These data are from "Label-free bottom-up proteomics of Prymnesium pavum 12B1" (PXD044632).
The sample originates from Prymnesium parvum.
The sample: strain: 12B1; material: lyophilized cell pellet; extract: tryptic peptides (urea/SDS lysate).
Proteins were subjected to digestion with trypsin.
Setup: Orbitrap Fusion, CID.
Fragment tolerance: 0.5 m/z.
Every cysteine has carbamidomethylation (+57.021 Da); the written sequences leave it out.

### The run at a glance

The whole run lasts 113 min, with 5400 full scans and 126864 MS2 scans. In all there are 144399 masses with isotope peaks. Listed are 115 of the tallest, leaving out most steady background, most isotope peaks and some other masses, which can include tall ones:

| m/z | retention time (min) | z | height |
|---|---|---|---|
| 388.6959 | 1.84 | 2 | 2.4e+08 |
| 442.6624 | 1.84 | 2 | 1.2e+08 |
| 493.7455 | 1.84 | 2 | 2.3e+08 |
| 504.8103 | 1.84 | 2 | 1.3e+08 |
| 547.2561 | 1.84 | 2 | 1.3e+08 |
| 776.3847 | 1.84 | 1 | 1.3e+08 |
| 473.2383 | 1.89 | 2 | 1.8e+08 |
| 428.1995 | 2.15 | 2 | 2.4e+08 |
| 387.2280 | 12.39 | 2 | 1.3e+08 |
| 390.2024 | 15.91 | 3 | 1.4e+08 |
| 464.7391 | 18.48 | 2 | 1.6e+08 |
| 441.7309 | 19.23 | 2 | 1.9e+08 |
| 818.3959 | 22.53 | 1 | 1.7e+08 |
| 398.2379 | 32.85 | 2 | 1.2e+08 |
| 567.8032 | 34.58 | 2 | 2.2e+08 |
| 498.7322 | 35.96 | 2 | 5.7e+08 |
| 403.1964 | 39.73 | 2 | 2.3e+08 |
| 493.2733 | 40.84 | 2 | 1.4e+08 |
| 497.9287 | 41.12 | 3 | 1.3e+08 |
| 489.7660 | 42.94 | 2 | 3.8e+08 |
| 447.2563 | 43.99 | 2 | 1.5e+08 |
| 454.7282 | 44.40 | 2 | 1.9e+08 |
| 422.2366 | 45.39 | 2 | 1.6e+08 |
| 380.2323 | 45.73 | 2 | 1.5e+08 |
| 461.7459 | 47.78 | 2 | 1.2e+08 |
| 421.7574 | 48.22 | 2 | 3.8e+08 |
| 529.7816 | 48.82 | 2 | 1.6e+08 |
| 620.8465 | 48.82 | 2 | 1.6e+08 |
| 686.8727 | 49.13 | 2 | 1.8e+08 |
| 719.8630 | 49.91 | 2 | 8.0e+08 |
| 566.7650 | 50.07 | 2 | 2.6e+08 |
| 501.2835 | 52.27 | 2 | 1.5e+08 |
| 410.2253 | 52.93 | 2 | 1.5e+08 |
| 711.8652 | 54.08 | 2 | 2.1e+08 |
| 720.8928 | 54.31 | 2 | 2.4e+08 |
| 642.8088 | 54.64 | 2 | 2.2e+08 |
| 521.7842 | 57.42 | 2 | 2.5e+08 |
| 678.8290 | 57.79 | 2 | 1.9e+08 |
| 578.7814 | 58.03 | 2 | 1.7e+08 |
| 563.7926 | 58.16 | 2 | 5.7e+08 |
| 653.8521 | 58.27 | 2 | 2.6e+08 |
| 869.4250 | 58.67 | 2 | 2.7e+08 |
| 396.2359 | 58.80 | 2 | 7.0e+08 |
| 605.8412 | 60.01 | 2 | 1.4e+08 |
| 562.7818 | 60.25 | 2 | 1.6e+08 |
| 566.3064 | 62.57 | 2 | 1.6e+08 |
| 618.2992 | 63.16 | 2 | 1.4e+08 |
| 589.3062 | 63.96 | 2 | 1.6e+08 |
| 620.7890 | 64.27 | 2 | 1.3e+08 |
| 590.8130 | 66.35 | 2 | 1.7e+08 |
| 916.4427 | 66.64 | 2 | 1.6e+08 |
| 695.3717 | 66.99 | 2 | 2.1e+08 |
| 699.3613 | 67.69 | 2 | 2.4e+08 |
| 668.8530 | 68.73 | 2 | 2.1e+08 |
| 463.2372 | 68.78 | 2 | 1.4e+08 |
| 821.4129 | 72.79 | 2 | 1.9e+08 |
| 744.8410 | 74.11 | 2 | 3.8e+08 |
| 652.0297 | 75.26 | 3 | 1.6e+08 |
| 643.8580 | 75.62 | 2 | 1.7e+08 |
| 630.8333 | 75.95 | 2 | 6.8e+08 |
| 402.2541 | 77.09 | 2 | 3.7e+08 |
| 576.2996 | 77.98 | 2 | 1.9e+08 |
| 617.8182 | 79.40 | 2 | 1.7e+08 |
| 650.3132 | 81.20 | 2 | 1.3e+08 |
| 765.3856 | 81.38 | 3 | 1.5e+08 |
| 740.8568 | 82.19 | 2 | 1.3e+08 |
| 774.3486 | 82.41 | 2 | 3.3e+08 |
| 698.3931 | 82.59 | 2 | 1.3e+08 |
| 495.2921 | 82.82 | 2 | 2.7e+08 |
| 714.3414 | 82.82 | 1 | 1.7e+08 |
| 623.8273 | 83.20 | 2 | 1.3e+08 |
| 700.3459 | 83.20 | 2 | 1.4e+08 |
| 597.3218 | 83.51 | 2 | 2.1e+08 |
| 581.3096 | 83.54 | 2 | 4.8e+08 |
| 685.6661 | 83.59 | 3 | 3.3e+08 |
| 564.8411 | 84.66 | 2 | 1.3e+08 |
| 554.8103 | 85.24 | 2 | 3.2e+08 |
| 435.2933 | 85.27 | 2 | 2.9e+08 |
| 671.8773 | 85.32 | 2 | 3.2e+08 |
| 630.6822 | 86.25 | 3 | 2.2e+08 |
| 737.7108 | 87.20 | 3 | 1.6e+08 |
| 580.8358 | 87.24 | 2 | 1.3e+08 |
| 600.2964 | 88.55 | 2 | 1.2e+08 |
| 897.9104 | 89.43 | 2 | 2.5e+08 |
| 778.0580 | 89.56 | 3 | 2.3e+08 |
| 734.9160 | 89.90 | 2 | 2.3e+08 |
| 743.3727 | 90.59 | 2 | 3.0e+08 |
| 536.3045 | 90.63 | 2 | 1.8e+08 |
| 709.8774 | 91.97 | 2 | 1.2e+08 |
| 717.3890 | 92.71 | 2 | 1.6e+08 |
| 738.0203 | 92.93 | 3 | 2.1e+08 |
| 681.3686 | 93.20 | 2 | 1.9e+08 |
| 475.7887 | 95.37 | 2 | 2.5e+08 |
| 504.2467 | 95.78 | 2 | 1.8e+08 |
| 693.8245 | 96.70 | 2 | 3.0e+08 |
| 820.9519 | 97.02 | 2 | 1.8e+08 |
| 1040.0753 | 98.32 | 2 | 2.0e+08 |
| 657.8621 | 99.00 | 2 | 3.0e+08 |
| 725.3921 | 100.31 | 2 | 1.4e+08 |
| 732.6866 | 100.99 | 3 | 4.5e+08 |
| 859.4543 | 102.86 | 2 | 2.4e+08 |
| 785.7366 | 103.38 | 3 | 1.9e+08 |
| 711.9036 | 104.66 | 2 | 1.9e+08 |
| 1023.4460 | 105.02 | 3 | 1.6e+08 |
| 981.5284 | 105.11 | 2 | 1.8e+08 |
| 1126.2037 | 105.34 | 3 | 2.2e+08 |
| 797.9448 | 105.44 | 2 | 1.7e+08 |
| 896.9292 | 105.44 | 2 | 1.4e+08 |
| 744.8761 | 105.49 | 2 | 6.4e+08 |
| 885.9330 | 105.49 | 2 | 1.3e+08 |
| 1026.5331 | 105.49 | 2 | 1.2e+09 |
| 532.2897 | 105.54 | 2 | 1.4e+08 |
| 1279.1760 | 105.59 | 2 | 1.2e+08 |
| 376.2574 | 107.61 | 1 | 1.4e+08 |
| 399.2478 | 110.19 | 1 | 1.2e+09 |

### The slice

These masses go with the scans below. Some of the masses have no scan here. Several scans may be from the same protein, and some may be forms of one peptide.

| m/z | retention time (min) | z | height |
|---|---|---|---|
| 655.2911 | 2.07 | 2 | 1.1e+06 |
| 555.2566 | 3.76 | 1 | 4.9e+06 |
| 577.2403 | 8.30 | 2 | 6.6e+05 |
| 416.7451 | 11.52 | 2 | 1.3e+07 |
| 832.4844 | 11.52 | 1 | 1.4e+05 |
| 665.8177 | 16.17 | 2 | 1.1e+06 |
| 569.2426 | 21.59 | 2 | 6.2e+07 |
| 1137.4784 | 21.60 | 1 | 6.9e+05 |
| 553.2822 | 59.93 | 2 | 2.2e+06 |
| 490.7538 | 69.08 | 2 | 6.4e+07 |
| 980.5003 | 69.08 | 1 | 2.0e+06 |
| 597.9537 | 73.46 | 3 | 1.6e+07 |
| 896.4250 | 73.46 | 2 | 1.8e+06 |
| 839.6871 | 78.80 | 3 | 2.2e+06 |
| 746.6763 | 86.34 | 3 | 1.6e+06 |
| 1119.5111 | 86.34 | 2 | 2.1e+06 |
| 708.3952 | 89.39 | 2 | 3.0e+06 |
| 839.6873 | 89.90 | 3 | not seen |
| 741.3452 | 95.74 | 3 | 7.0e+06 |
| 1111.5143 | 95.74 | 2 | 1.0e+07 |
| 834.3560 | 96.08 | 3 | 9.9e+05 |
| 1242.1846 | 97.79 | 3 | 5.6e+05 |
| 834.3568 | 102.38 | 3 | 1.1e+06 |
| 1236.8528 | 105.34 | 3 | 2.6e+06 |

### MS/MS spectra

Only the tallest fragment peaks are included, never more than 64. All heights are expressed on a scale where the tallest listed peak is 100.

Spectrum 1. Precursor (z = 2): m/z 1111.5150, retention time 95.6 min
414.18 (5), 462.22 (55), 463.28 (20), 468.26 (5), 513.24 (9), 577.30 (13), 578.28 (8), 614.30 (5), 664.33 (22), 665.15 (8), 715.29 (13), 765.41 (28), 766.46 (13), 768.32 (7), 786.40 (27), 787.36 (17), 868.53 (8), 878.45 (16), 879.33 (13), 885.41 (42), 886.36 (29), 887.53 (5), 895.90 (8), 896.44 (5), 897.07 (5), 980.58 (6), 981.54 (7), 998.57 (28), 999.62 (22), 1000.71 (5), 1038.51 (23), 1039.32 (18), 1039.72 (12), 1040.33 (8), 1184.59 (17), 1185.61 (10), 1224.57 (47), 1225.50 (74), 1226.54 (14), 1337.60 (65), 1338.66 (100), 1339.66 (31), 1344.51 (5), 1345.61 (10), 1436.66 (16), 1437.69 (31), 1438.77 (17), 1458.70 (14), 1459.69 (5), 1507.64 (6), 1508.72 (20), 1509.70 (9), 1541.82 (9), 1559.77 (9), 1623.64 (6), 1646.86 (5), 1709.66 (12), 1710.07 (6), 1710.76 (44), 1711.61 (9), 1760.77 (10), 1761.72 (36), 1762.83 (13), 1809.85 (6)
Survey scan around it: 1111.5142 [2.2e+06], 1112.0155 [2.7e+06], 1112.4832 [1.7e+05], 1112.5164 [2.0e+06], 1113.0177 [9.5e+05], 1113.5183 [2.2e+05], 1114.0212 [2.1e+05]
Putative peptide: VADQVSDAVLDACLTSDPMSK
ID confidence: high, 99%
Marked peaks:
462.22 y(4)
577.30 y(5)
664.33 y(6)
765.41 y(7)
878.45 y(8)
1038.51 y(9)
1224.57 y(11)
1337.60 y(12)
1436.66 y(13)
1507.64 y(14)
1709.66 y(16)
414.18 b(4)
513.24 b(5)
715.29 b(7)
786.40 b(8)
885.41 b(9)
998.57 b(10)
1184.59 b(12)
1344.51 b(13)
1760.77 b(17)
895.90 y(17)-18^2
768.32 b(8)-18
868.53 b(9)-17
980.58 b(10)-18
981.54 b(10)-17
1541.82 b(15)-17
463.28 y(4)+i
665.15 y(6)+i
766.46 y(7)+i
787.36 b(8)+i
886.36 b(9)+i
999.62 b(10)+i
1039.32 y(9)+i
1185.61 b(12)+i

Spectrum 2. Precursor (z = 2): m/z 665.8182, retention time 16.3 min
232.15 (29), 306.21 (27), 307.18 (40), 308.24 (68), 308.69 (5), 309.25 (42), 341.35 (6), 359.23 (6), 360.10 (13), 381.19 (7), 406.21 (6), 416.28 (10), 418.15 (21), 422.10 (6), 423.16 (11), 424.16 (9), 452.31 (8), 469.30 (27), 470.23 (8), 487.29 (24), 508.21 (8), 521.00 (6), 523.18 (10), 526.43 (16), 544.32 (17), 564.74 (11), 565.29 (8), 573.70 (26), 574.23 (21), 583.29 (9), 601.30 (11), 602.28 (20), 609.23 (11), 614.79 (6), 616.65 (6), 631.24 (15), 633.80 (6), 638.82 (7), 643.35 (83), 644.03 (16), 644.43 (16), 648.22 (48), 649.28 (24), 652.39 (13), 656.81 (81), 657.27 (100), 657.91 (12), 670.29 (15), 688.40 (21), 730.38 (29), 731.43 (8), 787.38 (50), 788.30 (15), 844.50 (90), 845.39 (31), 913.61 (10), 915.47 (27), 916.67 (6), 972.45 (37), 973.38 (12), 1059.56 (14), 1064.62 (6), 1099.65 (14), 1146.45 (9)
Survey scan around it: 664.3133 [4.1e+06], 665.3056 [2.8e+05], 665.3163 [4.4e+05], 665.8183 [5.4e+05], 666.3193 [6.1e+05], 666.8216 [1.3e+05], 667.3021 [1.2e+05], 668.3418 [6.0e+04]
Putative peptide: LASSGAGGSPQGEGR
ID confidence: high, 99%
Marked peaks:
232.15 y(2)
418.15 y(4)
643.35 y(6)
730.38 y(7)
787.38 y(8)
844.50 y(9)
915.47 y(10)
972.45 y(11)
1059.56 y(12)
1146.45 y(13)
573.70 y(13)^2
609.23 y(14)^2
359.23 b(4)
416.28 b(5)
487.29 b(6)
544.32 b(7)
601.30 b(8)
688.40 b(9)
913.61 b(11)
1099.65 b(13)
341.35 b(4)-18
469.30 b(6)-18
583.29 b(8)-18
670.29 b(9)-18
657.27 precursor-18^2
731.43 y(7)+i
788.30 y(8)+i
845.39 y(9)+i
916.67 y(10)+i
973.38 y(11)+i

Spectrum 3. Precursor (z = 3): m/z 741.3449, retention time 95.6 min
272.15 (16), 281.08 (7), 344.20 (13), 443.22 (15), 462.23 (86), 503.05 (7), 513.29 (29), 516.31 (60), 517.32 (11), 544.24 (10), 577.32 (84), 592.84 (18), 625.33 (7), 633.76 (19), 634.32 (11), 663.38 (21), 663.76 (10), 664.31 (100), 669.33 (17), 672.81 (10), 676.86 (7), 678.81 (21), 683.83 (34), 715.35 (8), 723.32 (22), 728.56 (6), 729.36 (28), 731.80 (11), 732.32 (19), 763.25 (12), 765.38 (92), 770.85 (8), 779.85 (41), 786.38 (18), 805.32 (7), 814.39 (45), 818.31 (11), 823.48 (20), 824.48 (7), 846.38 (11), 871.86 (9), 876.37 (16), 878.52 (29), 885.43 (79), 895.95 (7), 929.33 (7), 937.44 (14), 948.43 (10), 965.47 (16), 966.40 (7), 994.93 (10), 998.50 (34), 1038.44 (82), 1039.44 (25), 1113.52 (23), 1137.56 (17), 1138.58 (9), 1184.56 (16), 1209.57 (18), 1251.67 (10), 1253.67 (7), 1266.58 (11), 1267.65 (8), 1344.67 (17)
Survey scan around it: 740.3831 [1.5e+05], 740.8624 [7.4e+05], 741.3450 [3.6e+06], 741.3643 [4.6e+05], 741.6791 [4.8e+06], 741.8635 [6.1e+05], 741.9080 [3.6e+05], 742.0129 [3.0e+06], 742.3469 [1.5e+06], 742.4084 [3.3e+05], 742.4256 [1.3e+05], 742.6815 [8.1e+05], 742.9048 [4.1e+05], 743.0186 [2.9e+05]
Same neutral mass as scan 1, in a different charge state and at about the same time. The peaks in common include scan 1's b(12), b(13), y(4), y(5), y(6), y(7), y(8) and y(9).
Putative peptide: VADQVSDAVLDACLTSDPMSK
ID confidence: high, 99%
Marked peaks:
462.23 y(4)
577.32 y(5)
664.31 y(6)
765.38 y(7)
878.52 y(8)
1038.44 y(9)
669.33 y(12)^2
513.29 b(5)
715.35 b(7)
786.38 b(8)
885.43 b(9)
998.50 b(10)
1113.52 b(11)
1184.56 b(12)
592.84 b(12)^2
1344.67 b(13)
672.81 b(13)^2
729.36 b(14)^2
779.85 b(15)^2
823.48 b(16)^2
929.33 b(18)^2
994.93 b(19)^2
846.38 y(16)-18^2
895.95 y(17)-18^2
770.85 b(15)-18^2
814.39 b(16)-18^2
1039.44 y(9)+i

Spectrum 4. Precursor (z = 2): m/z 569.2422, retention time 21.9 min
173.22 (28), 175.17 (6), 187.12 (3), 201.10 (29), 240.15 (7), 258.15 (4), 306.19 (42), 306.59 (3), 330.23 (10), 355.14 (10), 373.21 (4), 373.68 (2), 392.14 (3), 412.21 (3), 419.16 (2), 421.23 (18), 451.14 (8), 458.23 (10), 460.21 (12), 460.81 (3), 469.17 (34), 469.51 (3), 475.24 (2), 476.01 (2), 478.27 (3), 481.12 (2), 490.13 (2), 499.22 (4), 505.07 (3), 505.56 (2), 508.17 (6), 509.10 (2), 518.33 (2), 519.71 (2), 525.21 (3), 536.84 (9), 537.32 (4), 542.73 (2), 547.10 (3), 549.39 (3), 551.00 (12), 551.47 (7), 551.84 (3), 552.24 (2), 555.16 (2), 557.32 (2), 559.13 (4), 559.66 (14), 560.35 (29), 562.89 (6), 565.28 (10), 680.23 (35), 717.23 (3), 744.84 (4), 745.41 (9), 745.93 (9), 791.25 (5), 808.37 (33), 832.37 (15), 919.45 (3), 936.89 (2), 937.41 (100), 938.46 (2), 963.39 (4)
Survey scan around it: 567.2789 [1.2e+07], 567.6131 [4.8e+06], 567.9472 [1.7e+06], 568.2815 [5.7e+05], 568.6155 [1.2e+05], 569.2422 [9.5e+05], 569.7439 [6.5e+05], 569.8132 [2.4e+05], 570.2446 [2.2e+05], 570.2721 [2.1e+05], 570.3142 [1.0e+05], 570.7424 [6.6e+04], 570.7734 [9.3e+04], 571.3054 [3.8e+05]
Putative peptide: TVEQDGSDMR
ID confidence: high, 99%
Marked peaks:
175.17 y(1)
306.19 y(2)
421.23 y(3)
508.17 y(4)
565.28 y(5)
680.23 y(6)
808.37 y(7)
937.41 y(8)
469.17 y(8)^2
201.10 b(2)
330.23 b(3)
458.23 b(4)
832.37 b(8)
963.39 b(9)
791.25 y(7)-17
919.45 y(8)-18
460.21 y(8)-18^2
173.22 a(2)
560.35 precursor-18^2
509.10 y(4)+i
938.46 y(8)+i

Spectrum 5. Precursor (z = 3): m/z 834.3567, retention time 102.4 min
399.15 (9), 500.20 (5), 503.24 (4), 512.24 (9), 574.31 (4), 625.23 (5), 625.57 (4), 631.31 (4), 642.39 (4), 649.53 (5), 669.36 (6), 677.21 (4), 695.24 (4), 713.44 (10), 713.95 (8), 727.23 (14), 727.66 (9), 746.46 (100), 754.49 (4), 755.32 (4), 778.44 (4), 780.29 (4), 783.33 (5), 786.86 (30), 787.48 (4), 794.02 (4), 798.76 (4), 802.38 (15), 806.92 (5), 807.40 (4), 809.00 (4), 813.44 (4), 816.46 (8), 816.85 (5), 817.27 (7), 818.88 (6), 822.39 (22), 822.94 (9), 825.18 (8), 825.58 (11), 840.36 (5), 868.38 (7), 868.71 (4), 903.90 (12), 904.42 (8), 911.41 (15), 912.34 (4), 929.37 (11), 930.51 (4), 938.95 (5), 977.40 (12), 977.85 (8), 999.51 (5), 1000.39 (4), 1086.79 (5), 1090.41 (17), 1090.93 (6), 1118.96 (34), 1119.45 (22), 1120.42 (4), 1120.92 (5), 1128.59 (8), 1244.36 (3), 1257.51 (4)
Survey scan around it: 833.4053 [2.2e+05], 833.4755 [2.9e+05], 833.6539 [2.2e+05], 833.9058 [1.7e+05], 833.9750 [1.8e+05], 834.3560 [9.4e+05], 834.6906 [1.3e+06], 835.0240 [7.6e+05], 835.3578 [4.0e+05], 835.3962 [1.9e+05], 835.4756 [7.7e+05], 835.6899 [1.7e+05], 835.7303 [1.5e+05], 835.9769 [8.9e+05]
Putative peptide: YTGPEM(ox)YAPSMEEMNELIHDK
ID confidence: high, 99%
Marked peaks:
399.15 y(3)
512.24 y(4)
625.23 y(5)
754.49 y(6)
868.38 y(7)
999.51 y(8)
1128.59 y(9)
1257.51 y(10)
786.86 y(13)^2
822.39 y(14)^2
903.90 y(15)^2
977.40 y(16)^2
1090.41 y(18)^2
727.66 y(18)^3
1118.96 y(19)^2
746.46 y(19)^3
929.37 b(8)
1244.36 b(11)
938.95 b(16)^2
677.21 b(6)-18
840.36 b(7)-18
911.41 b(8)-18
912.34 b(8)-18+i
930.51 b(8)+i
1000.39 y(8)+i

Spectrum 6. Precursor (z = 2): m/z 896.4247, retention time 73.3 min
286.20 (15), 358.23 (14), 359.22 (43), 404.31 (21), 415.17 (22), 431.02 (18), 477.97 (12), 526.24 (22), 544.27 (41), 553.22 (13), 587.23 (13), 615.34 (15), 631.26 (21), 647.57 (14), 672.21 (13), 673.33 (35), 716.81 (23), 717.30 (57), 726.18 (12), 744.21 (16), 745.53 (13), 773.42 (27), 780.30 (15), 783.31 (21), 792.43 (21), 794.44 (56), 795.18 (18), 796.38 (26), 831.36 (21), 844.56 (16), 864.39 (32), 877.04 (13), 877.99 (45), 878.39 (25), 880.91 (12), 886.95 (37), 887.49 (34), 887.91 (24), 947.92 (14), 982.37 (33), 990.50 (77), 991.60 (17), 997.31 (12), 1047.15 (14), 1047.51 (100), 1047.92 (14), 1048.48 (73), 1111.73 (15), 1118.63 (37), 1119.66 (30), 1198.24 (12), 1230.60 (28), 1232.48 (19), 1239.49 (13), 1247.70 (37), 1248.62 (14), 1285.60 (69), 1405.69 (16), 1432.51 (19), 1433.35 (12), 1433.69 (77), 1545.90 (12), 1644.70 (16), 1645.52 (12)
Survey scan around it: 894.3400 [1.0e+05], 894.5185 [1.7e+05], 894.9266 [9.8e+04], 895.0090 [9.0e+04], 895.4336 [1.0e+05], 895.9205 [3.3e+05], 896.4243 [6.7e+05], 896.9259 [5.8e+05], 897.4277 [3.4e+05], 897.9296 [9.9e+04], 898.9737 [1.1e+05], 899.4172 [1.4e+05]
Putative peptide: VFLFSSESVNEGHPDK
ID confidence: high, 99%
Marked peaks:
359.22 y(3)
553.22 y(5)
796.38 y(7)
982.37 y(9)
1285.60 y(12)
1432.51 y(13)
716.81 y(13)^2
773.42 y(14)^2
1239.49 b(11)
1433.69 b(13)
878.39 y(8)-17
792.43 b(7)-18
1405.69 a(13)
886.95 precursor-18^2
1433.35 y(13)+i

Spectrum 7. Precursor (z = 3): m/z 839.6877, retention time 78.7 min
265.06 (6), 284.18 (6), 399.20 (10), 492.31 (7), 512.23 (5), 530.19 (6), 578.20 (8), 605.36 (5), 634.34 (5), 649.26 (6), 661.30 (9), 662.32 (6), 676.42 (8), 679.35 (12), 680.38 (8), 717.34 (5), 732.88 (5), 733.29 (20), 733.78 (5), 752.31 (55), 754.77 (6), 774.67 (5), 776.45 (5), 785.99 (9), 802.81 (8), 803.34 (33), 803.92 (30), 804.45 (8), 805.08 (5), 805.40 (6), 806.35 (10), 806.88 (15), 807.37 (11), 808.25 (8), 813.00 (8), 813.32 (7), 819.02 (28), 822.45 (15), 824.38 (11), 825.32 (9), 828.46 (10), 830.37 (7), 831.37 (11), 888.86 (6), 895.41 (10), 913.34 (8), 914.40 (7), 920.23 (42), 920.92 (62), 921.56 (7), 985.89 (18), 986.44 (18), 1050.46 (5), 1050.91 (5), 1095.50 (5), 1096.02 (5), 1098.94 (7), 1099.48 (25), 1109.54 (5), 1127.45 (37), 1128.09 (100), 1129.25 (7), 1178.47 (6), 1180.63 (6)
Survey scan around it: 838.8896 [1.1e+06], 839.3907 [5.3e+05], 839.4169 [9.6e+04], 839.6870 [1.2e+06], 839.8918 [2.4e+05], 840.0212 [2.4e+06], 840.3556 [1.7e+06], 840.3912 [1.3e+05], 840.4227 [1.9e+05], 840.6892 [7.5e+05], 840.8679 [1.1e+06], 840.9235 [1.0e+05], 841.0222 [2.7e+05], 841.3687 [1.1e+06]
Relative to scan 5, the neutral mass is about 15.99 Da heavier. The peaks in common include scan 5's y(3) and y(4). Shifted by that mass, divided by the ion's charge: scan 5's y(16)^2 to 985.89, y(19)^2 to 1127.45.
Putative peptide: YTGPEMYAPSM(ox)EEM(ox)NELIHDK
ID confidence: fairly high, 90%
Marked peaks:
399.20 y(3)
512.23 y(4)
803.34 y(13)^2
920.23 y(15)^2
985.89 y(16)^2
1127.45 y(19)^2
265.06 b(2)
679.35 b(6)
913.34 b(8)
661.30 b(6)-18
824.38 b(7)-18
895.41 b(8)-18

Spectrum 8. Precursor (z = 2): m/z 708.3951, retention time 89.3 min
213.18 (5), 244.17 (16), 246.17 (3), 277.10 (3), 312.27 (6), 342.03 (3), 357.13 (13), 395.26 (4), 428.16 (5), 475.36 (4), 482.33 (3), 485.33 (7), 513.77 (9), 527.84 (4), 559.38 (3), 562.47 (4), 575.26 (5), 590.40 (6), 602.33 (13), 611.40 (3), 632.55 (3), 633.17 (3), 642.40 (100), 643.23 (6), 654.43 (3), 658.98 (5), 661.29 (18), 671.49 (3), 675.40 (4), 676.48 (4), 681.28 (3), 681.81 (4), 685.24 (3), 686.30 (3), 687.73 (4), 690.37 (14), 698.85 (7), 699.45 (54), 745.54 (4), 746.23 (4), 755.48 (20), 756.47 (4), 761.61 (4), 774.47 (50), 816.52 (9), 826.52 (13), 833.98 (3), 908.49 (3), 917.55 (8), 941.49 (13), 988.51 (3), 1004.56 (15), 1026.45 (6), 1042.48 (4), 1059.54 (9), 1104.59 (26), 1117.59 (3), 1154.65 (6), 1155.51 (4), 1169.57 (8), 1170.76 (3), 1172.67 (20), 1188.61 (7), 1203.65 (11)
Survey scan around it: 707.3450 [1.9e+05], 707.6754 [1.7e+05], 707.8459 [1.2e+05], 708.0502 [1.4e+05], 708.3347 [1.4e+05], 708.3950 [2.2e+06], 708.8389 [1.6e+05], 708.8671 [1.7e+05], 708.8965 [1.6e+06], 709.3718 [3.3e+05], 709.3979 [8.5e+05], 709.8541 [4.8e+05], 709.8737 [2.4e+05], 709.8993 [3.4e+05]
Putative peptide: LVVYDALPEAVAR
ID confidence: high, 99%
Marked peaks:
246.17 y(2)
642.40 y(6)
755.48 y(7)
826.52 y(8)
941.49 y(9)
1104.59 y(10)
1203.65 y(11)
602.33 y(11)^2
213.18 b(2)
312.27 b(3)
475.36 b(4)
590.40 b(5)
661.29 b(6)
774.47 b(7)
699.45 precursor-18^2
643.23 y(6)+i

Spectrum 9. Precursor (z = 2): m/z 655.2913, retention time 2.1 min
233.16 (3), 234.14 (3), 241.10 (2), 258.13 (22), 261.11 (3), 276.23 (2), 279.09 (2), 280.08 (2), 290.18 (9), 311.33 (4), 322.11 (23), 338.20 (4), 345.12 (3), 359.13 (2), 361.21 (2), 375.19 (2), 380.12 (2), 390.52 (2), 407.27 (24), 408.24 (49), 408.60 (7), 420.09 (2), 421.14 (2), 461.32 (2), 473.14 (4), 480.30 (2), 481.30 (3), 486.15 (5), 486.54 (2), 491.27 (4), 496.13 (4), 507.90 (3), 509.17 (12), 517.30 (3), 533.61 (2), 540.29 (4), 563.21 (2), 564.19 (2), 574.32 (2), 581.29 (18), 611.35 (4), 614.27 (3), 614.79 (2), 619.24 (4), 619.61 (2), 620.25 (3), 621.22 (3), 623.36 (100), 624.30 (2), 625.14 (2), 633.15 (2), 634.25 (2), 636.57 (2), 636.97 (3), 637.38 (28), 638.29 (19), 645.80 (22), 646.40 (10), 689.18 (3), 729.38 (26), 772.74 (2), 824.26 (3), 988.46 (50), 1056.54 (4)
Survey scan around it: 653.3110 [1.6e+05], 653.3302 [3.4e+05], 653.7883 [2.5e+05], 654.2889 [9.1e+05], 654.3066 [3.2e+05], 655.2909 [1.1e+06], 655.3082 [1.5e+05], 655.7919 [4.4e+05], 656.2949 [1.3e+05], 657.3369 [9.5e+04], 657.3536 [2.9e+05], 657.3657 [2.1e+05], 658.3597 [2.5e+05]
Putative peptide: RTVEQDGSDM(ox)R
ID confidence: fairly high, 95%
Marked peaks:
322.11 y(2)
581.29 y(5)
824.26 y(7)
258.13 b(2)
614.27 b(5)
729.38 b(6)
988.46 b(9)
563.21 y(5)-18
241.10 b(2)-17
646.40 precursor-18^2

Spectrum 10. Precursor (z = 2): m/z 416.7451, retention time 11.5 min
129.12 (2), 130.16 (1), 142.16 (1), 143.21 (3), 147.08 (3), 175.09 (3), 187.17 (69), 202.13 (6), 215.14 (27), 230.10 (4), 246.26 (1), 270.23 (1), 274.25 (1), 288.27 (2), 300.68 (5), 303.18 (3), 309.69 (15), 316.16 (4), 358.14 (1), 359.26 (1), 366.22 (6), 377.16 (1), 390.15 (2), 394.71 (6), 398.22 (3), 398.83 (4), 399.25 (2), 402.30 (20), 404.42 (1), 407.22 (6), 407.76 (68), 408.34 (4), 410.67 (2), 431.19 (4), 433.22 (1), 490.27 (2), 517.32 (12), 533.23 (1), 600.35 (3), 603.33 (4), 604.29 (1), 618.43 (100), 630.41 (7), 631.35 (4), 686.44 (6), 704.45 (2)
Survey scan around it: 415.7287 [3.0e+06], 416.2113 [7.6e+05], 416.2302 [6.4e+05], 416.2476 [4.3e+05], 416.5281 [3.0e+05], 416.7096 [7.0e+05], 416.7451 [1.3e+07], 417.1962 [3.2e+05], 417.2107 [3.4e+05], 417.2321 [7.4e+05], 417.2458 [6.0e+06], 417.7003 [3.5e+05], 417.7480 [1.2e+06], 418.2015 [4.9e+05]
Putative peptide: TLTDVRK
ID confidence: high, 99%
Marked peaks:
147.08 y(1)
303.18 y(2)
402.30 y(3)
517.32 y(4)
618.43 y(5)
309.69 y(5)^2
366.22 y(6)^2
215.14 b(2)
316.16 b(3)
431.19 b(4)
686.44 b(6)
600.35 y(5)-18
187.17 a(2)
407.76 precursor-18^2

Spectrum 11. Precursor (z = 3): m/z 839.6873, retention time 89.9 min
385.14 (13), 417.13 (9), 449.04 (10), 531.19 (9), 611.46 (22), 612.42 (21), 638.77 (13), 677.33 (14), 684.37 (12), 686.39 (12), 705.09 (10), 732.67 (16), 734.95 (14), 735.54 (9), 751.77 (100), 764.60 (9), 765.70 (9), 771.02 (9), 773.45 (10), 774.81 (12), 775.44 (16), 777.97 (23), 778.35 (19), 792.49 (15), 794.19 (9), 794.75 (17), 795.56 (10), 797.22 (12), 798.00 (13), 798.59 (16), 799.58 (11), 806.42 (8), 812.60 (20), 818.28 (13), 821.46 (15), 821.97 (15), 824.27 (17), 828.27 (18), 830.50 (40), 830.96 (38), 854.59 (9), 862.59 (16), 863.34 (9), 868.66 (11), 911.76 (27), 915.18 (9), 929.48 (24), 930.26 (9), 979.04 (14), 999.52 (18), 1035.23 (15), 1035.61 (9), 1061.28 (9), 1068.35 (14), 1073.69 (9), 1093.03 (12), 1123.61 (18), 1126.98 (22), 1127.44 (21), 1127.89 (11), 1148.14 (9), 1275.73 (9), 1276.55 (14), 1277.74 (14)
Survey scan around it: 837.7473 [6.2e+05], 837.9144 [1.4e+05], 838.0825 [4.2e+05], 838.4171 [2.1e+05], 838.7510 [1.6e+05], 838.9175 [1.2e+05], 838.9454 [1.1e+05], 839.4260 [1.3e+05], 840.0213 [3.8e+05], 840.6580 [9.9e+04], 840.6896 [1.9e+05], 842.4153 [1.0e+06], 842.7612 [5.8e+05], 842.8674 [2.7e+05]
Compared with scan 5, this peptide measures about 15.99 Da heavier. Shared peaks include that scan's b(8) and y(8). Moved by the same mass, divided by the ion's charge: that scan's y(14)^2 to 830.50, y(19)^2 to 1126.98, y(19)^3 to 751.77.
Putative peptide: YTGPEM(ox)YAPSM(ox)EEMNELIHDK
ID confidence: medium, 75%
Other candidates: YTGPEM(ox)YAPSMEEM(ox)NELIHDK (very low, 15%)
The site of the modification is ambiguous.
Marked peaks (first sequence):
999.52 y(8)
830.50 y(14)^2
1126.98 y(19)^2
751.77 y(19)^3
929.48 b(8)
677.33 b(6)-18

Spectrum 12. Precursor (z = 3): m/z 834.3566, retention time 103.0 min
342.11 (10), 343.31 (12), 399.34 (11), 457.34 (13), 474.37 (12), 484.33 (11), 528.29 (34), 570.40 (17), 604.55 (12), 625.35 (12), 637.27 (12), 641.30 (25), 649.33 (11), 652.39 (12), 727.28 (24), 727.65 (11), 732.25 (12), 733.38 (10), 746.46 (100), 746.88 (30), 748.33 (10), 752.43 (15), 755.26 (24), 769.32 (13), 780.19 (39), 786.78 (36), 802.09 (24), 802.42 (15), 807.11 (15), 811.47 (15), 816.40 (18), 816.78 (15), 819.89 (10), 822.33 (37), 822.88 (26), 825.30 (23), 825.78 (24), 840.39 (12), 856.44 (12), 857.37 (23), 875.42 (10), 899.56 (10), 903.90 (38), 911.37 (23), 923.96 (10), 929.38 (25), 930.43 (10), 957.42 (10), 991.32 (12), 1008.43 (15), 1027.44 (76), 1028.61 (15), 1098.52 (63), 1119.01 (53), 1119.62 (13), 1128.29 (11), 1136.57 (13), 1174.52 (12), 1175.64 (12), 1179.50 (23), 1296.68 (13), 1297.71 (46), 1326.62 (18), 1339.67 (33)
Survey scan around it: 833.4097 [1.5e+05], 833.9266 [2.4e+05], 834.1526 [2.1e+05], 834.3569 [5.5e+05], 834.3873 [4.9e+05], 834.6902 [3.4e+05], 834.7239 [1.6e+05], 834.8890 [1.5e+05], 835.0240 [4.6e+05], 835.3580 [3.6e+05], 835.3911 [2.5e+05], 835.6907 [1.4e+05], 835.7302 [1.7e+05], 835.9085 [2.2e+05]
The same precursor as scan 5. Recurring here: scan 5's y(3), y(5), y(13)^2, y(14)^2, y(15)^2, y(18)^3, y(19)^2 and y(19)^3.
Putative peptide: YTGPEM(ox)YAPSMEEMNELIHDK
ID confidence: fairly high, 90%
Marked peaks:
399.34 y(3)
625.35 y(5)
786.78 y(13)^2
822.33 y(14)^2
903.90 y(15)^2
727.65 y(18)^3
1119.01 y(19)^2
746.46 y(19)^3
780.19 y(20)^3
929.38 b(8)
840.39 b(7)-18
911.37 b(8)-18
1008.43 b(9)-18
930.43 b(8)+i

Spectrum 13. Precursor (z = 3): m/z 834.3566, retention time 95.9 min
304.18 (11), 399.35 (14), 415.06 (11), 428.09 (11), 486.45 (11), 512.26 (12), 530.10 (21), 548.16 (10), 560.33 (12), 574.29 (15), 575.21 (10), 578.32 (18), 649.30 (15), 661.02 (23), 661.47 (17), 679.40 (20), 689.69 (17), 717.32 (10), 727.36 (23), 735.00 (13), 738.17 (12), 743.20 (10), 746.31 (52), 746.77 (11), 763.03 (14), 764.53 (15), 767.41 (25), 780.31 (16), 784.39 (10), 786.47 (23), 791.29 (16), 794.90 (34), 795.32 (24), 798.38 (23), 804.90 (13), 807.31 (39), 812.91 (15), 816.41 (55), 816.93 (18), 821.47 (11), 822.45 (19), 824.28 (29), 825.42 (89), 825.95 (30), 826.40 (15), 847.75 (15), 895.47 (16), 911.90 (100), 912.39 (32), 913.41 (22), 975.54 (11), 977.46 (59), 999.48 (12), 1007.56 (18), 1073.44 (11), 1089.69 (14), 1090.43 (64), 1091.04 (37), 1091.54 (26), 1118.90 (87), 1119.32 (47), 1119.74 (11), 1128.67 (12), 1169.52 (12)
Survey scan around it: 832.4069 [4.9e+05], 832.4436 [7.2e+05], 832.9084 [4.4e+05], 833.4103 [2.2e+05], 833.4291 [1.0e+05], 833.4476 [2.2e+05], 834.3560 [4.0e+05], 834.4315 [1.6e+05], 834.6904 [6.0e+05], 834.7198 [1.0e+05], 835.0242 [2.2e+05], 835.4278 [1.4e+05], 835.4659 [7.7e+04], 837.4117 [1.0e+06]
The same precursor as scan 5, but 7 min earlier. A modification may sit on another residue here, which would move the fragments between the two sites. The peaks in common include that scan's y(3), y(4), y(8), y(9), y(16)^2, y(18)^2 and y(19)^2.
Putative peptide: YTGPEMYAPSM(ox)EEMNELIHDK
ID confidence: fairly high, 95%
Marked peaks:
399.35 y(3)
512.26 y(4)
999.48 y(8)
1128.67 y(9)
746.31 y(12)^2
794.90 y(13)^2
911.90 y(15)^2
977.46 y(16)^2
1090.43 y(18)^2
1118.90 y(19)^2
548.16 b(5)
679.40 b(6)
824.28 b(7)-18

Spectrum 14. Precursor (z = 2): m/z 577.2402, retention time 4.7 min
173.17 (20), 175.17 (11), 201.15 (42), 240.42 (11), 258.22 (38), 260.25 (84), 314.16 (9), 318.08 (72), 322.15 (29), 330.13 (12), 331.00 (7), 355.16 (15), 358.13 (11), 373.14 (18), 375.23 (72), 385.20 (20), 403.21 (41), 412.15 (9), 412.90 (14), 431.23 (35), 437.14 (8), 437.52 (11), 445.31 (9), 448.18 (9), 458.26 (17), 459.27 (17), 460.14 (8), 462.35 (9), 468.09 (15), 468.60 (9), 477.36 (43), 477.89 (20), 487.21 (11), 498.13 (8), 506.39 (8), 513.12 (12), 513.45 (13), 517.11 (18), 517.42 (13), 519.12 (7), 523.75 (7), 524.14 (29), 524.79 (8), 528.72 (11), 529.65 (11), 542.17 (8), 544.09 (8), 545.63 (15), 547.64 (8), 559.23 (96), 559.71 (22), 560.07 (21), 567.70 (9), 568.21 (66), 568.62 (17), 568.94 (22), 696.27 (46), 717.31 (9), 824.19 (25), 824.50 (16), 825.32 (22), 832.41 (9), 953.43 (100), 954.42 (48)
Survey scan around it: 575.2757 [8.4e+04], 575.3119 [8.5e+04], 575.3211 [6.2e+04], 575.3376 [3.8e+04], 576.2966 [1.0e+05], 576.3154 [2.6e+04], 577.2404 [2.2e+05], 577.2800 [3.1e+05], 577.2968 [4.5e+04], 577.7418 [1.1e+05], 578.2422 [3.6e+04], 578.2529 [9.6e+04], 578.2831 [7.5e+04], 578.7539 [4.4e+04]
Against scan 4, this peptide measures about 16.00 Da heavier. Shared peaks include scan 4's b(2), b(3), b(4), b(8) and y(1). Shifted by that mass: that scan's y(2) to 322.15, y(3) to 437.14, y(4) to 524.14, y(6) to 696.27, y(7) to 824.19.
Putative peptide: TVEQDGSDM(ox)R
ID confidence: high, 99%
Marked peaks:
175.17 y(1)
322.15 y(2)
437.14 y(3)
524.14 y(4)
696.27 y(6)
824.19 y(7)
412.90 y(7)^2
953.43 y(8)
477.36 y(8)^2
201.15 b(2)
330.13 b(3)
458.26 b(4)
717.31 b(7)
832.41 b(8)
173.17 a(2)
568.21 precursor-18^2
954.42 y(8)+i

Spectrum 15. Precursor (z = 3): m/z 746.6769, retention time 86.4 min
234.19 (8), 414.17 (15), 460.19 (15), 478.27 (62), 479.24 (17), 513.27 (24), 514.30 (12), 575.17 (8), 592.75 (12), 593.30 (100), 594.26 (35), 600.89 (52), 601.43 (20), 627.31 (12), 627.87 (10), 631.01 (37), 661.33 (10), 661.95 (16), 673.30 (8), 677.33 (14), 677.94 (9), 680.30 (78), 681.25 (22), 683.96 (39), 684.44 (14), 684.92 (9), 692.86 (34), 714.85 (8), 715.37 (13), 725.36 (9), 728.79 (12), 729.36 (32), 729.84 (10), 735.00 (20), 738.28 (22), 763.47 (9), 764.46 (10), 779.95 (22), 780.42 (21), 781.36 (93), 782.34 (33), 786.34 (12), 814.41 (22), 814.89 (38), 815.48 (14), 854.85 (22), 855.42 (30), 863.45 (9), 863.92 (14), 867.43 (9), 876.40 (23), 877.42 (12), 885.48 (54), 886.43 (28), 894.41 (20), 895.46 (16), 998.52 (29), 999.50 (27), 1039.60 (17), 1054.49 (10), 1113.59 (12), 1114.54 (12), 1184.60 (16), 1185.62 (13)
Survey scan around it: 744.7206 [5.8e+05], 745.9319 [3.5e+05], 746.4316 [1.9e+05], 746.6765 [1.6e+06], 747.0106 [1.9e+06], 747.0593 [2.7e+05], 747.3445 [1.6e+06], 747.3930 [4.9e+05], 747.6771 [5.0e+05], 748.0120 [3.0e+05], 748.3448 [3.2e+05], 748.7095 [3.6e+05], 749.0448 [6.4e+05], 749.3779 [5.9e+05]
Against scan 1, the neutral mass is about 15.99 Da heavier. The peaks in common include that scan's b(4), b(5), b(7), b(8), b(9), b(10) and b(12). Shifted by that mass: that scan's y(4) to 478.27, y(5) to 593.30, y(6) to 680.30, y(7) to 781.36, y(8) to 894.41.
Putative peptide: VADQVSDAVLDACLTSDPM(ox)SK
ID confidence: high, 99%
Marked peaks:
234.19 y(2)
478.27 y(4)
593.30 y(5)
680.30 y(6)
781.36 y(7)
894.41 y(8)
1054.49 y(9)
677.33 y(12)^2
863.45 y(16)^2
414.17 b(4)
513.27 b(5)
715.37 b(7)
786.34 b(8)
885.48 b(9)
998.52 b(10)
1113.59 b(11)
1184.60 b(12)
592.75 b(12)^2
673.30 b(13)^2
729.36 b(14)^2
779.95 b(15)^2
876.40 y(8)-18
867.43 b(9)-18
814.41 b(16)-18^2
479.24 y(4)+i
594.26 y(5)+i
681.25 y(6)+i
782.34 y(7)+i
886.43 b(9)+i
1185.62 b(12)+i

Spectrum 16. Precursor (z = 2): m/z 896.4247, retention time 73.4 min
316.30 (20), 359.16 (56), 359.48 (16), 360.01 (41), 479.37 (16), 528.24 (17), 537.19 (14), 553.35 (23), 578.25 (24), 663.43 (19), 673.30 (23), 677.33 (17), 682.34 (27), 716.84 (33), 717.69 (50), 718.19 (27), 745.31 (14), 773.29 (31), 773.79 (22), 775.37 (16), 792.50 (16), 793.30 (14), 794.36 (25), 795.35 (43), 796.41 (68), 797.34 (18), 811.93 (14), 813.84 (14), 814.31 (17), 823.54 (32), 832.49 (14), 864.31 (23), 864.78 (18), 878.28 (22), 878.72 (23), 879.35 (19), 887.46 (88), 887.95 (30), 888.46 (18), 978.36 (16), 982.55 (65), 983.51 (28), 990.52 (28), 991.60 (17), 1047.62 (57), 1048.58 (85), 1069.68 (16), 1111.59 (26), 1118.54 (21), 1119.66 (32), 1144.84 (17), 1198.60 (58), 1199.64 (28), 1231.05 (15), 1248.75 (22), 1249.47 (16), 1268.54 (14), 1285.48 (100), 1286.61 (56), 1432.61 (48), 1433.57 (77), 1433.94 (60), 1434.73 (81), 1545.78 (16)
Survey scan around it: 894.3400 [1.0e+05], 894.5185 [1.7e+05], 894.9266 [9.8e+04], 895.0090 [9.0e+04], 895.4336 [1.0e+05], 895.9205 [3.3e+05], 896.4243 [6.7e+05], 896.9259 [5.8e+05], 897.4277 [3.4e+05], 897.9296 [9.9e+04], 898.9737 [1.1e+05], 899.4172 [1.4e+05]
The same precursor as scan 6 and at about the same time. Recurring here: that scan's y(3), y(5), y(7), y(9), y(12), y(13), y(13)^2 and y(14)^2.
Putative peptide: VFLFSSESVNEGHPDK
ID confidence: high, 99%
Marked peaks:
359.16 y(3)
553.35 y(5)
682.34 y(6)
796.41 y(7)
982.55 y(9)
1111.59 y(10)
1198.60 y(11)
1285.48 y(12)
1432.61 y(13)
716.84 y(13)^2
1545.78 y(14)
773.29 y(14)^2
1433.57 b(13)
823.54 b(15)^2
878.28 y(8)-17
663.43 b(6)-18
792.50 b(7)-18
978.36 b(9)-18
479.37 a(4)
1268.54 y(12)-17 or a(12)
887.46 precursor-18^2
797.34 y(7)+i
983.51 y(9)+i
1199.64 y(11)+i
1286.61 y(12)+i

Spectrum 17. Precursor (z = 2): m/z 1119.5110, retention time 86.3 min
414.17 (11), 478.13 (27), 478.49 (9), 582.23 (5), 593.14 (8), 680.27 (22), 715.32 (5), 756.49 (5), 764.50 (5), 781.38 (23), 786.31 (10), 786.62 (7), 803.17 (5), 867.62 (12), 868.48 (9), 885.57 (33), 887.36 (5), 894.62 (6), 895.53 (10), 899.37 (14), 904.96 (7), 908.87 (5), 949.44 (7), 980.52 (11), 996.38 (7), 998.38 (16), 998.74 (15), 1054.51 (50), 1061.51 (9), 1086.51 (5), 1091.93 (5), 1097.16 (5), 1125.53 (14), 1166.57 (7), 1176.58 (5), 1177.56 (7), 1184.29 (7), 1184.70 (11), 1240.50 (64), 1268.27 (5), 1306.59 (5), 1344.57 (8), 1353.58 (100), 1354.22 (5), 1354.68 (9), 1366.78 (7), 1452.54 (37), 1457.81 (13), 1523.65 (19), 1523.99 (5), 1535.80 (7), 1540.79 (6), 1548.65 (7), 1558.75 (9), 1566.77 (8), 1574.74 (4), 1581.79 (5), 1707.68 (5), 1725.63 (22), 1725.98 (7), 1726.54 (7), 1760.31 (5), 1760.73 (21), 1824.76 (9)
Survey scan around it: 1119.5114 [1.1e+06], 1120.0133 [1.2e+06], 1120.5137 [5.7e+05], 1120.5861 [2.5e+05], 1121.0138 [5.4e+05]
Same neutral mass as scan 15, in a different charge state and at about the same time. Recurring here: scan 15's b(10), b(12), y(4), y(5), y(6), y(7), y(8) and y(9).
Putative peptide: VADQVSDAVLDACLTSDPM(ox)SK
ID confidence: high, 99%
Marked peaks:
478.13 y(4)
593.14 y(5)
680.27 y(6)
781.38 y(7)
894.62 y(8)
1054.51 y(9)
1125.53 y(10)
1240.50 y(11)
1353.58 y(12)
1452.54 y(13)
1523.65 y(14)
1725.63 y(16)
1824.76 y(17)
414.17 b(4)
715.32 b(7)
786.31 b(8)
885.57 b(9)
998.38 b(10)
1184.70 b(12)
1344.57 b(13)
1457.81 b(14)
1558.75 b(15)
1760.73 b(17)
1707.68 y(16)-18
582.23 b(6)-18
867.62 b(9)-18
980.52 b(10)-18
1166.57 b(12)-18
1540.79 b(15)-18

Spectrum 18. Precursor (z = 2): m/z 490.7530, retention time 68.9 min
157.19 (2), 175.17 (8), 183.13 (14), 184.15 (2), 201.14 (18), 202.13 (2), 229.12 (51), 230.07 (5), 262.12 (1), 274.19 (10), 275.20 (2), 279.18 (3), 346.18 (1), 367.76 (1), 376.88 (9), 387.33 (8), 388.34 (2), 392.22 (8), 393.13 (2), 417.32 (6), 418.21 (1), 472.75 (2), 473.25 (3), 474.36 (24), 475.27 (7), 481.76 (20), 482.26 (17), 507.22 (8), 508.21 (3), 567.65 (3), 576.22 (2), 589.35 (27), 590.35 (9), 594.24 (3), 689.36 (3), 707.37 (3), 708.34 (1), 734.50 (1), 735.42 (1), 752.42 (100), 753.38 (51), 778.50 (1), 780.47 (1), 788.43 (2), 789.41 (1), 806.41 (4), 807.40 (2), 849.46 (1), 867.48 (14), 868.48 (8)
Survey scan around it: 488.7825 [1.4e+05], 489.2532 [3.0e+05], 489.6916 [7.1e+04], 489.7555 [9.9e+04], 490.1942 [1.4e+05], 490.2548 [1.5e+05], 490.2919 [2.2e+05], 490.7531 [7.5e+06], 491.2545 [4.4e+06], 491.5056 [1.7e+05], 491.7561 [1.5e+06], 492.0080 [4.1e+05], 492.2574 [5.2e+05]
Putative peptide: LDYDSIVR
ID confidence: high, 99%
Marked peaks:
175.17 y(1)
274.19 y(2)
387.33 y(3)
474.36 y(4)
589.35 y(5)
752.42 y(6)
376.88 y(6)^2
867.48 y(7)
229.12 b(2)
392.22 b(3)
507.22 b(4)
594.24 b(5)
707.37 b(6)
806.41 b(7)
157.19 y(1)-18
689.36 b(6)-18
788.43 b(7)-18
201.14 a(2)
481.76 precursor-18^2
388.34 y(3)+i
393.13 b(3)+i
475.27 y(4)+i
508.21 b(4)+i
590.35 y(5)+i
708.34 b(6)+i
753.38 y(6)+i
807.40 b(7)+i
868.48 y(7)+i

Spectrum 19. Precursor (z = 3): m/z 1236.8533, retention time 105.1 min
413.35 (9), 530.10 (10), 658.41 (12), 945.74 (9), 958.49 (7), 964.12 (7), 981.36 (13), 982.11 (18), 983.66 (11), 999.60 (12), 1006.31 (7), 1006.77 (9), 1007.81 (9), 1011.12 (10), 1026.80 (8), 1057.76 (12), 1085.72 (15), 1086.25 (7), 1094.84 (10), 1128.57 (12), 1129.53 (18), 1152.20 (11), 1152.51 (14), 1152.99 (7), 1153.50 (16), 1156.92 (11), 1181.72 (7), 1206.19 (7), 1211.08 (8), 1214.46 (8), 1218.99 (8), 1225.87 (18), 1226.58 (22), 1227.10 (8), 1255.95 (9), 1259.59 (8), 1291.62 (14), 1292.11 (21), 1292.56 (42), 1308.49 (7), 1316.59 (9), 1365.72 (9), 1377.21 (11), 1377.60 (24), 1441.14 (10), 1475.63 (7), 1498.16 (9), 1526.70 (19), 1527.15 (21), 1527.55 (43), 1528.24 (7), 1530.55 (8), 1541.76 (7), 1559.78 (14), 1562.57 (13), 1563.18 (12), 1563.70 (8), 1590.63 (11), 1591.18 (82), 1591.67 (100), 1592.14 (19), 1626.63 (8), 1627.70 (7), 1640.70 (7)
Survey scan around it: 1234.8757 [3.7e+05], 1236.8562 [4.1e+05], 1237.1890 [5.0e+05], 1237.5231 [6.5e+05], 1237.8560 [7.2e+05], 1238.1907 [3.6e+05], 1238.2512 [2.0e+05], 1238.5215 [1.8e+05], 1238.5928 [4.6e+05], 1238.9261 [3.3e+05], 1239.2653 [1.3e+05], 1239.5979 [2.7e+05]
Putative peptide: SDLDVGAGDQGIMFGYASDETENCM(ox)PLTHMMATK
ID confidence: very low, 25%
Other candidates: SDLDVGAGDQGIMFGYASDETENCMPLTHM(ox)MATK (very low, 15%); SDLDVGAGDQGIMFGYASDETENCMPLTHMM(ox)ATK (very low, 15%)
The site of the modification is ambiguous.
Marked peaks (first sequence):
1006.77 y(17)^2
1152.20 y(20)^2
1225.87 y(21)^2
1590.63 y(29)^2
530.10 b(5)
658.41 b(7)
958.49 b(10)
1128.57 b(12)
1259.59 b(13)
1626.63 b(16)
1562.57 y(13)-17
1627.70 b(16)+i

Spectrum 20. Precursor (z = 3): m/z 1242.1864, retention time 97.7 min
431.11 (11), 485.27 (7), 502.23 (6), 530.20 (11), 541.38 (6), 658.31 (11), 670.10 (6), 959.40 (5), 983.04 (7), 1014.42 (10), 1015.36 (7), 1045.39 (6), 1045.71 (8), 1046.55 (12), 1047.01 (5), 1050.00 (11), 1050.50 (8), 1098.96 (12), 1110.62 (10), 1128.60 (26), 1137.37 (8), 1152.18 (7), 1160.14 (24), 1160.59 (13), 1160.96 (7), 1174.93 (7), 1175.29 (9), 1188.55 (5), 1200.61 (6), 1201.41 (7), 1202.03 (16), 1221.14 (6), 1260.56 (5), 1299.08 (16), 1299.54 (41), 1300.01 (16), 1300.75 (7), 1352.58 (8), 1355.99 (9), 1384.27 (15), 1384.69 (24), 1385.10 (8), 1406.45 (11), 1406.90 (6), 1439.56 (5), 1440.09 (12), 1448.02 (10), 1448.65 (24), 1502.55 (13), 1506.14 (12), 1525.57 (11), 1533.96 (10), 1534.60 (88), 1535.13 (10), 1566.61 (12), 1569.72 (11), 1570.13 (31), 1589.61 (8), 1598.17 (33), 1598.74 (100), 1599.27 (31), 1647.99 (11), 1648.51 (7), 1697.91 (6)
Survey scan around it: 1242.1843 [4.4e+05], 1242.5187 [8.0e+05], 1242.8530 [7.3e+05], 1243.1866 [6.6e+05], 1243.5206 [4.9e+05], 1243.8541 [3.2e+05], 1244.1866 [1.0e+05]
Putative peptide: SDLDVGAGDQGIMFGYASDETENCM(ox)PLTHM(ox)MATK
ID confidence: low, 40%
Other candidates: SDLDVGAGDQGIMFGYASDETENCM(ox)PLTHMM(ox)ATK (low, 40%); SDLDVGAGDQGIMFGYASDETENCMPLTHM(ox)M(ox)ATK (very low, 10%)
The site of the modification is ambiguous.
Marked peaks (first sequence):
1045.71 y(9)
1352.58 y(11)
1014.42 y(17)^2
1050.00 y(18)^2
1160.14 y(20)^2
1299.08 y(22)^2
1355.99 y(23)^2
1384.27 y(24)^2
1448.02 y(25)^2
1534.60 y(27)^2
1570.13 y(28)^2
1047.01 y(28)^3
1598.17 y(29)^2
1647.99 y(30)^2
1098.96 y(30)^3
1137.37 y(31)^3
1174.93 y(32)^3
431.11 b(4)
530.20 b(5)
658.31 b(7)
1128.60 b(12)
1406.45 b(14)
1697.91 b(17)
502.23 a(5)

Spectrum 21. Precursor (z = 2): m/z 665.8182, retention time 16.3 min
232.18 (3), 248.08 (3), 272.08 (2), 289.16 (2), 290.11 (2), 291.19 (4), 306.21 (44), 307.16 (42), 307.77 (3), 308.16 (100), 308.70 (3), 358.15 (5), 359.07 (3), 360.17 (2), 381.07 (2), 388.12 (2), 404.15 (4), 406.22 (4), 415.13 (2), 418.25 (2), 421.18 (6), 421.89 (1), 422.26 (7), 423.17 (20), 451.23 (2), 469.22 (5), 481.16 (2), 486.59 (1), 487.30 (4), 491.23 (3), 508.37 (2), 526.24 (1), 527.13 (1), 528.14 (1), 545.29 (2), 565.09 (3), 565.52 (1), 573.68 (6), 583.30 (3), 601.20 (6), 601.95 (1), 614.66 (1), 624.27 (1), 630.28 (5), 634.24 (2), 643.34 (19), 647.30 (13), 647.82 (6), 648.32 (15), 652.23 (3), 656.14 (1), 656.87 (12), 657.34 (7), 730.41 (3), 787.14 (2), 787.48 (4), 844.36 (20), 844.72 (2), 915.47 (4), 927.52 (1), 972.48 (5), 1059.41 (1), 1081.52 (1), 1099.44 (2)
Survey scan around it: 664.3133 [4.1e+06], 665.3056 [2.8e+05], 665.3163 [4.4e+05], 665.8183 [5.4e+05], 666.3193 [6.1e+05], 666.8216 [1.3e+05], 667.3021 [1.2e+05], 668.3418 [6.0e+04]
Same precursor as scan 2 and at about the same time. Recurring here: scan 2's y(2), y(4), y(6), y(7), y(8), y(9), y(10) and y(11).
Putative peptide: LASSGAGGSPQGEGR
ID confidence: high, 99%
Marked peaks:
232.18 y(2)
418.25 y(4)
643.34 y(6)
730.41 y(7)
787.48 y(8)
844.36 y(9)
423.17 y(9)^2
915.47 y(10)
972.48 y(11)
272.08 b(3)
487.30 b(6)
601.20 b(8)
1099.44 b(13)
469.22 b(6)-18
583.30 b(8)-18
656.87 precursor-18^2

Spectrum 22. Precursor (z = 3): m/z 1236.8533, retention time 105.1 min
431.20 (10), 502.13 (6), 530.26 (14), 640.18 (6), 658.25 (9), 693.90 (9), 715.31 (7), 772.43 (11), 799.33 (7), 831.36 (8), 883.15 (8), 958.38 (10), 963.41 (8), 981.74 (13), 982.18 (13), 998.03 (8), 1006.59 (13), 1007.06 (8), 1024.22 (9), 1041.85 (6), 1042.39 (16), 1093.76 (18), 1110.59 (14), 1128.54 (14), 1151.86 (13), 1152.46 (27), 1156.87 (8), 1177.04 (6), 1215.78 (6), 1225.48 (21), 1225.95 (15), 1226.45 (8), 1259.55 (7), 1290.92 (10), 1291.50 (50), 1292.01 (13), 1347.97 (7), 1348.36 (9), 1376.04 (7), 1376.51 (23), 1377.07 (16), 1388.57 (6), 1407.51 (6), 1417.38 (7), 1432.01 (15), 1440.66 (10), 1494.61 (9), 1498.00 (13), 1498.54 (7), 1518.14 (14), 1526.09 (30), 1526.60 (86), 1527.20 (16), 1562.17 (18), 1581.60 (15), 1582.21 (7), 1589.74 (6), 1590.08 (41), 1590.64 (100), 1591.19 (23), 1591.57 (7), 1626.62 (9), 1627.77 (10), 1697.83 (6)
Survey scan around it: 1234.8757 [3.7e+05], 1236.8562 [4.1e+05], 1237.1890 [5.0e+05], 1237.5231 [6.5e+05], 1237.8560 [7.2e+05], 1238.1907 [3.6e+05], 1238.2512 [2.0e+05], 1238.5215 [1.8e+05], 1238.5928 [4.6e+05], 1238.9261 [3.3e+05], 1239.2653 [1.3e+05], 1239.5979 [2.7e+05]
Putative peptide: SDLDVGAGDQGIMFGYASDETENCMPLTHM(ox)MATK
ID confidence: very low, 35%
Other candidates: SDLDVGAGDQGIMFGYASDETENCMPLTHMM(ox)ATK (very low, 35%); SDLDVGAGDQGIMFGYASDETENCM(ox)PLTHMMATK (very low, 15%)
The site of the modification is ambiguous.
Marked peaks (first sequence):
1006.59 y(17)^2
1042.39 y(18)^2
1152.46 y(20)^2
1225.48 y(21)^2
1291.50 y(22)^2
1347.97 y(23)^2
1376.51 y(24)^2
1498.00 y(26)^2
1526.60 y(27)^2
1590.64 y(29)^2
1093.76 y(30)^3
431.20 b(4)
530.26 b(5)
658.25 b(7)
715.31 b(8)
958.38 b(10)
1128.54 b(12)
1259.55 b(13)
1626.62 b(16)
1697.83 b(17)
640.18 b(7)-18
1110.59 b(12)-18
1388.57 b(14)-18
1627.77 b(16)+i

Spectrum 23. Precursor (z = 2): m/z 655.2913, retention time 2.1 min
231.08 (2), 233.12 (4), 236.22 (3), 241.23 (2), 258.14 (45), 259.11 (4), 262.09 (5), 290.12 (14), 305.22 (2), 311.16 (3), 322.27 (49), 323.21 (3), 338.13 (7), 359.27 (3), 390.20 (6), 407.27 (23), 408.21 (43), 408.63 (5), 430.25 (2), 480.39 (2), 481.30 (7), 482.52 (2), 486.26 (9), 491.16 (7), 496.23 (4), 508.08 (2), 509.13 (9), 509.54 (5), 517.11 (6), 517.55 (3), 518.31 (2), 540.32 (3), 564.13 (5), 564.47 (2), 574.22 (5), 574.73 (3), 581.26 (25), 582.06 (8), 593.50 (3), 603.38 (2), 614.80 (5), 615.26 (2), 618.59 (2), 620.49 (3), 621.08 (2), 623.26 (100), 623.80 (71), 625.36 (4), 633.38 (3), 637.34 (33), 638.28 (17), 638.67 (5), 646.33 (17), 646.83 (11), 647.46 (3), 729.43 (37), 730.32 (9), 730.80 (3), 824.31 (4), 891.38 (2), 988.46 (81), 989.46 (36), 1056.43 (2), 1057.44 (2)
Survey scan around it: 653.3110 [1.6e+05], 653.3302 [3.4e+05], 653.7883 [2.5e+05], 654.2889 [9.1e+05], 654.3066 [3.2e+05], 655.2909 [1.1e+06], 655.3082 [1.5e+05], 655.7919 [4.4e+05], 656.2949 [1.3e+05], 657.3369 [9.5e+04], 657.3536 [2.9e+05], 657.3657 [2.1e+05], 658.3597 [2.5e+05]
The same precursor as scan 9 and at about the same time. Recurring here: that scan's b(2), b(6), b(9), y(2), y(5) and y(7).
Putative peptide: RTVEQDGSDM(ox)R
ID confidence: fairly high, 90%
Marked peaks:
322.27 y(2)
581.26 y(5)
824.31 y(7)
258.14 b(2)
486.26 b(4)
729.43 b(6)
988.46 b(9)
305.22 y(2)-17
241.23 b(2)-17
646.33 precursor-18^2
730.32 b(6)+i
989.46 b(9)+i

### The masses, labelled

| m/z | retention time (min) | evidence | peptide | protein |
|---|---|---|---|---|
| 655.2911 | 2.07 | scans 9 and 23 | RTVEQDGSDM(ox)R | methionine adenosyltransferase (A0AB34J5M7) |
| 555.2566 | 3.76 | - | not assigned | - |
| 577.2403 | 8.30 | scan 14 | TVEQDGSDM(ox)R | methionine adenosyltransferase (A0AB34J5M7) |
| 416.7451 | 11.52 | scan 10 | TLTDVRK | methionine adenosyltransferase (A0AB34J5M7) |
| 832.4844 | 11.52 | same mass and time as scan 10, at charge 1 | TLTDVRK | methionine adenosyltransferase (A0AB34J5M7) |
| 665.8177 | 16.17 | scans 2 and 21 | LASSGAGGSPQGEGR | 3-hydroxyisobutyrate dehydrogenase (A0AB34JP71) |
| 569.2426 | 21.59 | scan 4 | TVEQDGSDMR | methionine adenosyltransferase (A0AB34J5M7) |
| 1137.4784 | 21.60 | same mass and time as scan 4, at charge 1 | TVEQDGSDMR | methionine adenosyltransferase (A0AB34J5M7) |
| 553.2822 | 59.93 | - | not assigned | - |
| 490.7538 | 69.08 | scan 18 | LDYDSIVR | methionine adenosyltransferase (A0AB34J5M7) |
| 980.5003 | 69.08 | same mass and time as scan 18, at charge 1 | LDYDSIVR | methionine adenosyltransferase (A0AB34J5M7) |
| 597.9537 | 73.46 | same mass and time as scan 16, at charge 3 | VFLFSSESVNEGHPDK | methionine adenosyltransferase (A0AB34J5M7) |
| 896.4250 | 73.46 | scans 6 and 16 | VFLFSSESVNEGHPDK | methionine adenosyltransferase (A0AB34J5M7) |
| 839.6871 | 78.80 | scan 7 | YTGPEMYAPSM(ox)EEM(ox)NELIHDK | methionine adenosyltransferase (A0AB34J5M7) |
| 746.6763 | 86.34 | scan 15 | VADQVSDAVLDACLTSDPM(ox)SK | methionine adenosyltransferase (A0AB34J5M7) |
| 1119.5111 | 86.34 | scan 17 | VADQVSDAVLDACLTSDPM(ox)SK | methionine adenosyltransferase (A0AB34J5M7) |
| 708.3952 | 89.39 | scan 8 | LVVYDALPEAVAR | 3-hydroxyisobutyrate dehydrogenase (A0AB34JP71) |
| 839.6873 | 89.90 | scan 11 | YTGPEM(ox)YAPSM(ox)EEMNELIHDK (site uncertain) | methionine adenosyltransferase (A0AB34J5M7) |
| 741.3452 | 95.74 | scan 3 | VADQVSDAVLDACLTSDPMSK | methionine adenosyltransferase (A0AB34J5M7) |
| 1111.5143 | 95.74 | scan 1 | VADQVSDAVLDACLTSDPMSK | methionine adenosyltransferase (A0AB34J5M7) |
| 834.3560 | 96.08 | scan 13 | YTGPEMYAPSM(ox)EEMNELIHDK | methionine adenosyltransferase (A0AB34J5M7) |
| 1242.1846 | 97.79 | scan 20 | SDLDVGAGDQGIMFGYASDETENCM(ox)PLTHM(ox)MATK (site uncertain) | methionine adenosyltransferase (A0AB34J5M7) |
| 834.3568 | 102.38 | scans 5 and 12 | YTGPEM(ox)YAPSMEEMNELIHDK | methionine adenosyltransferase (A0AB34J5M7) |
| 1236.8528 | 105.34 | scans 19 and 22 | SDLDVGAGDQGIMFGYASDETENCMPLTHM(ox)MATK (site uncertain) | methionine adenosyltransferase (A0AB34J5M7) |

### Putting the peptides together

- Scans 1, 3, 4, 5, 6, 7, 9, 10, 11, 12, 13, 14, 15, 16, 17, 18, 20, 22 and 23: 8 peptides of methionine adenosyltransferase (AB1Y20_005107, A0AB34J5M7). These scans cover residues 14-50, 74-81, 131-164, 168-174, 223-233 and 236-256 of its 473 residues. Scan 19 may belong here too.
- Scans 2, 8 and 21: 2 peptides of 3-hydroxyisobutyrate dehydrogenase (AB1Y20_018599, A0AB34JP71). These scans cover residues 26-38 and 59-73 of its 317 residues.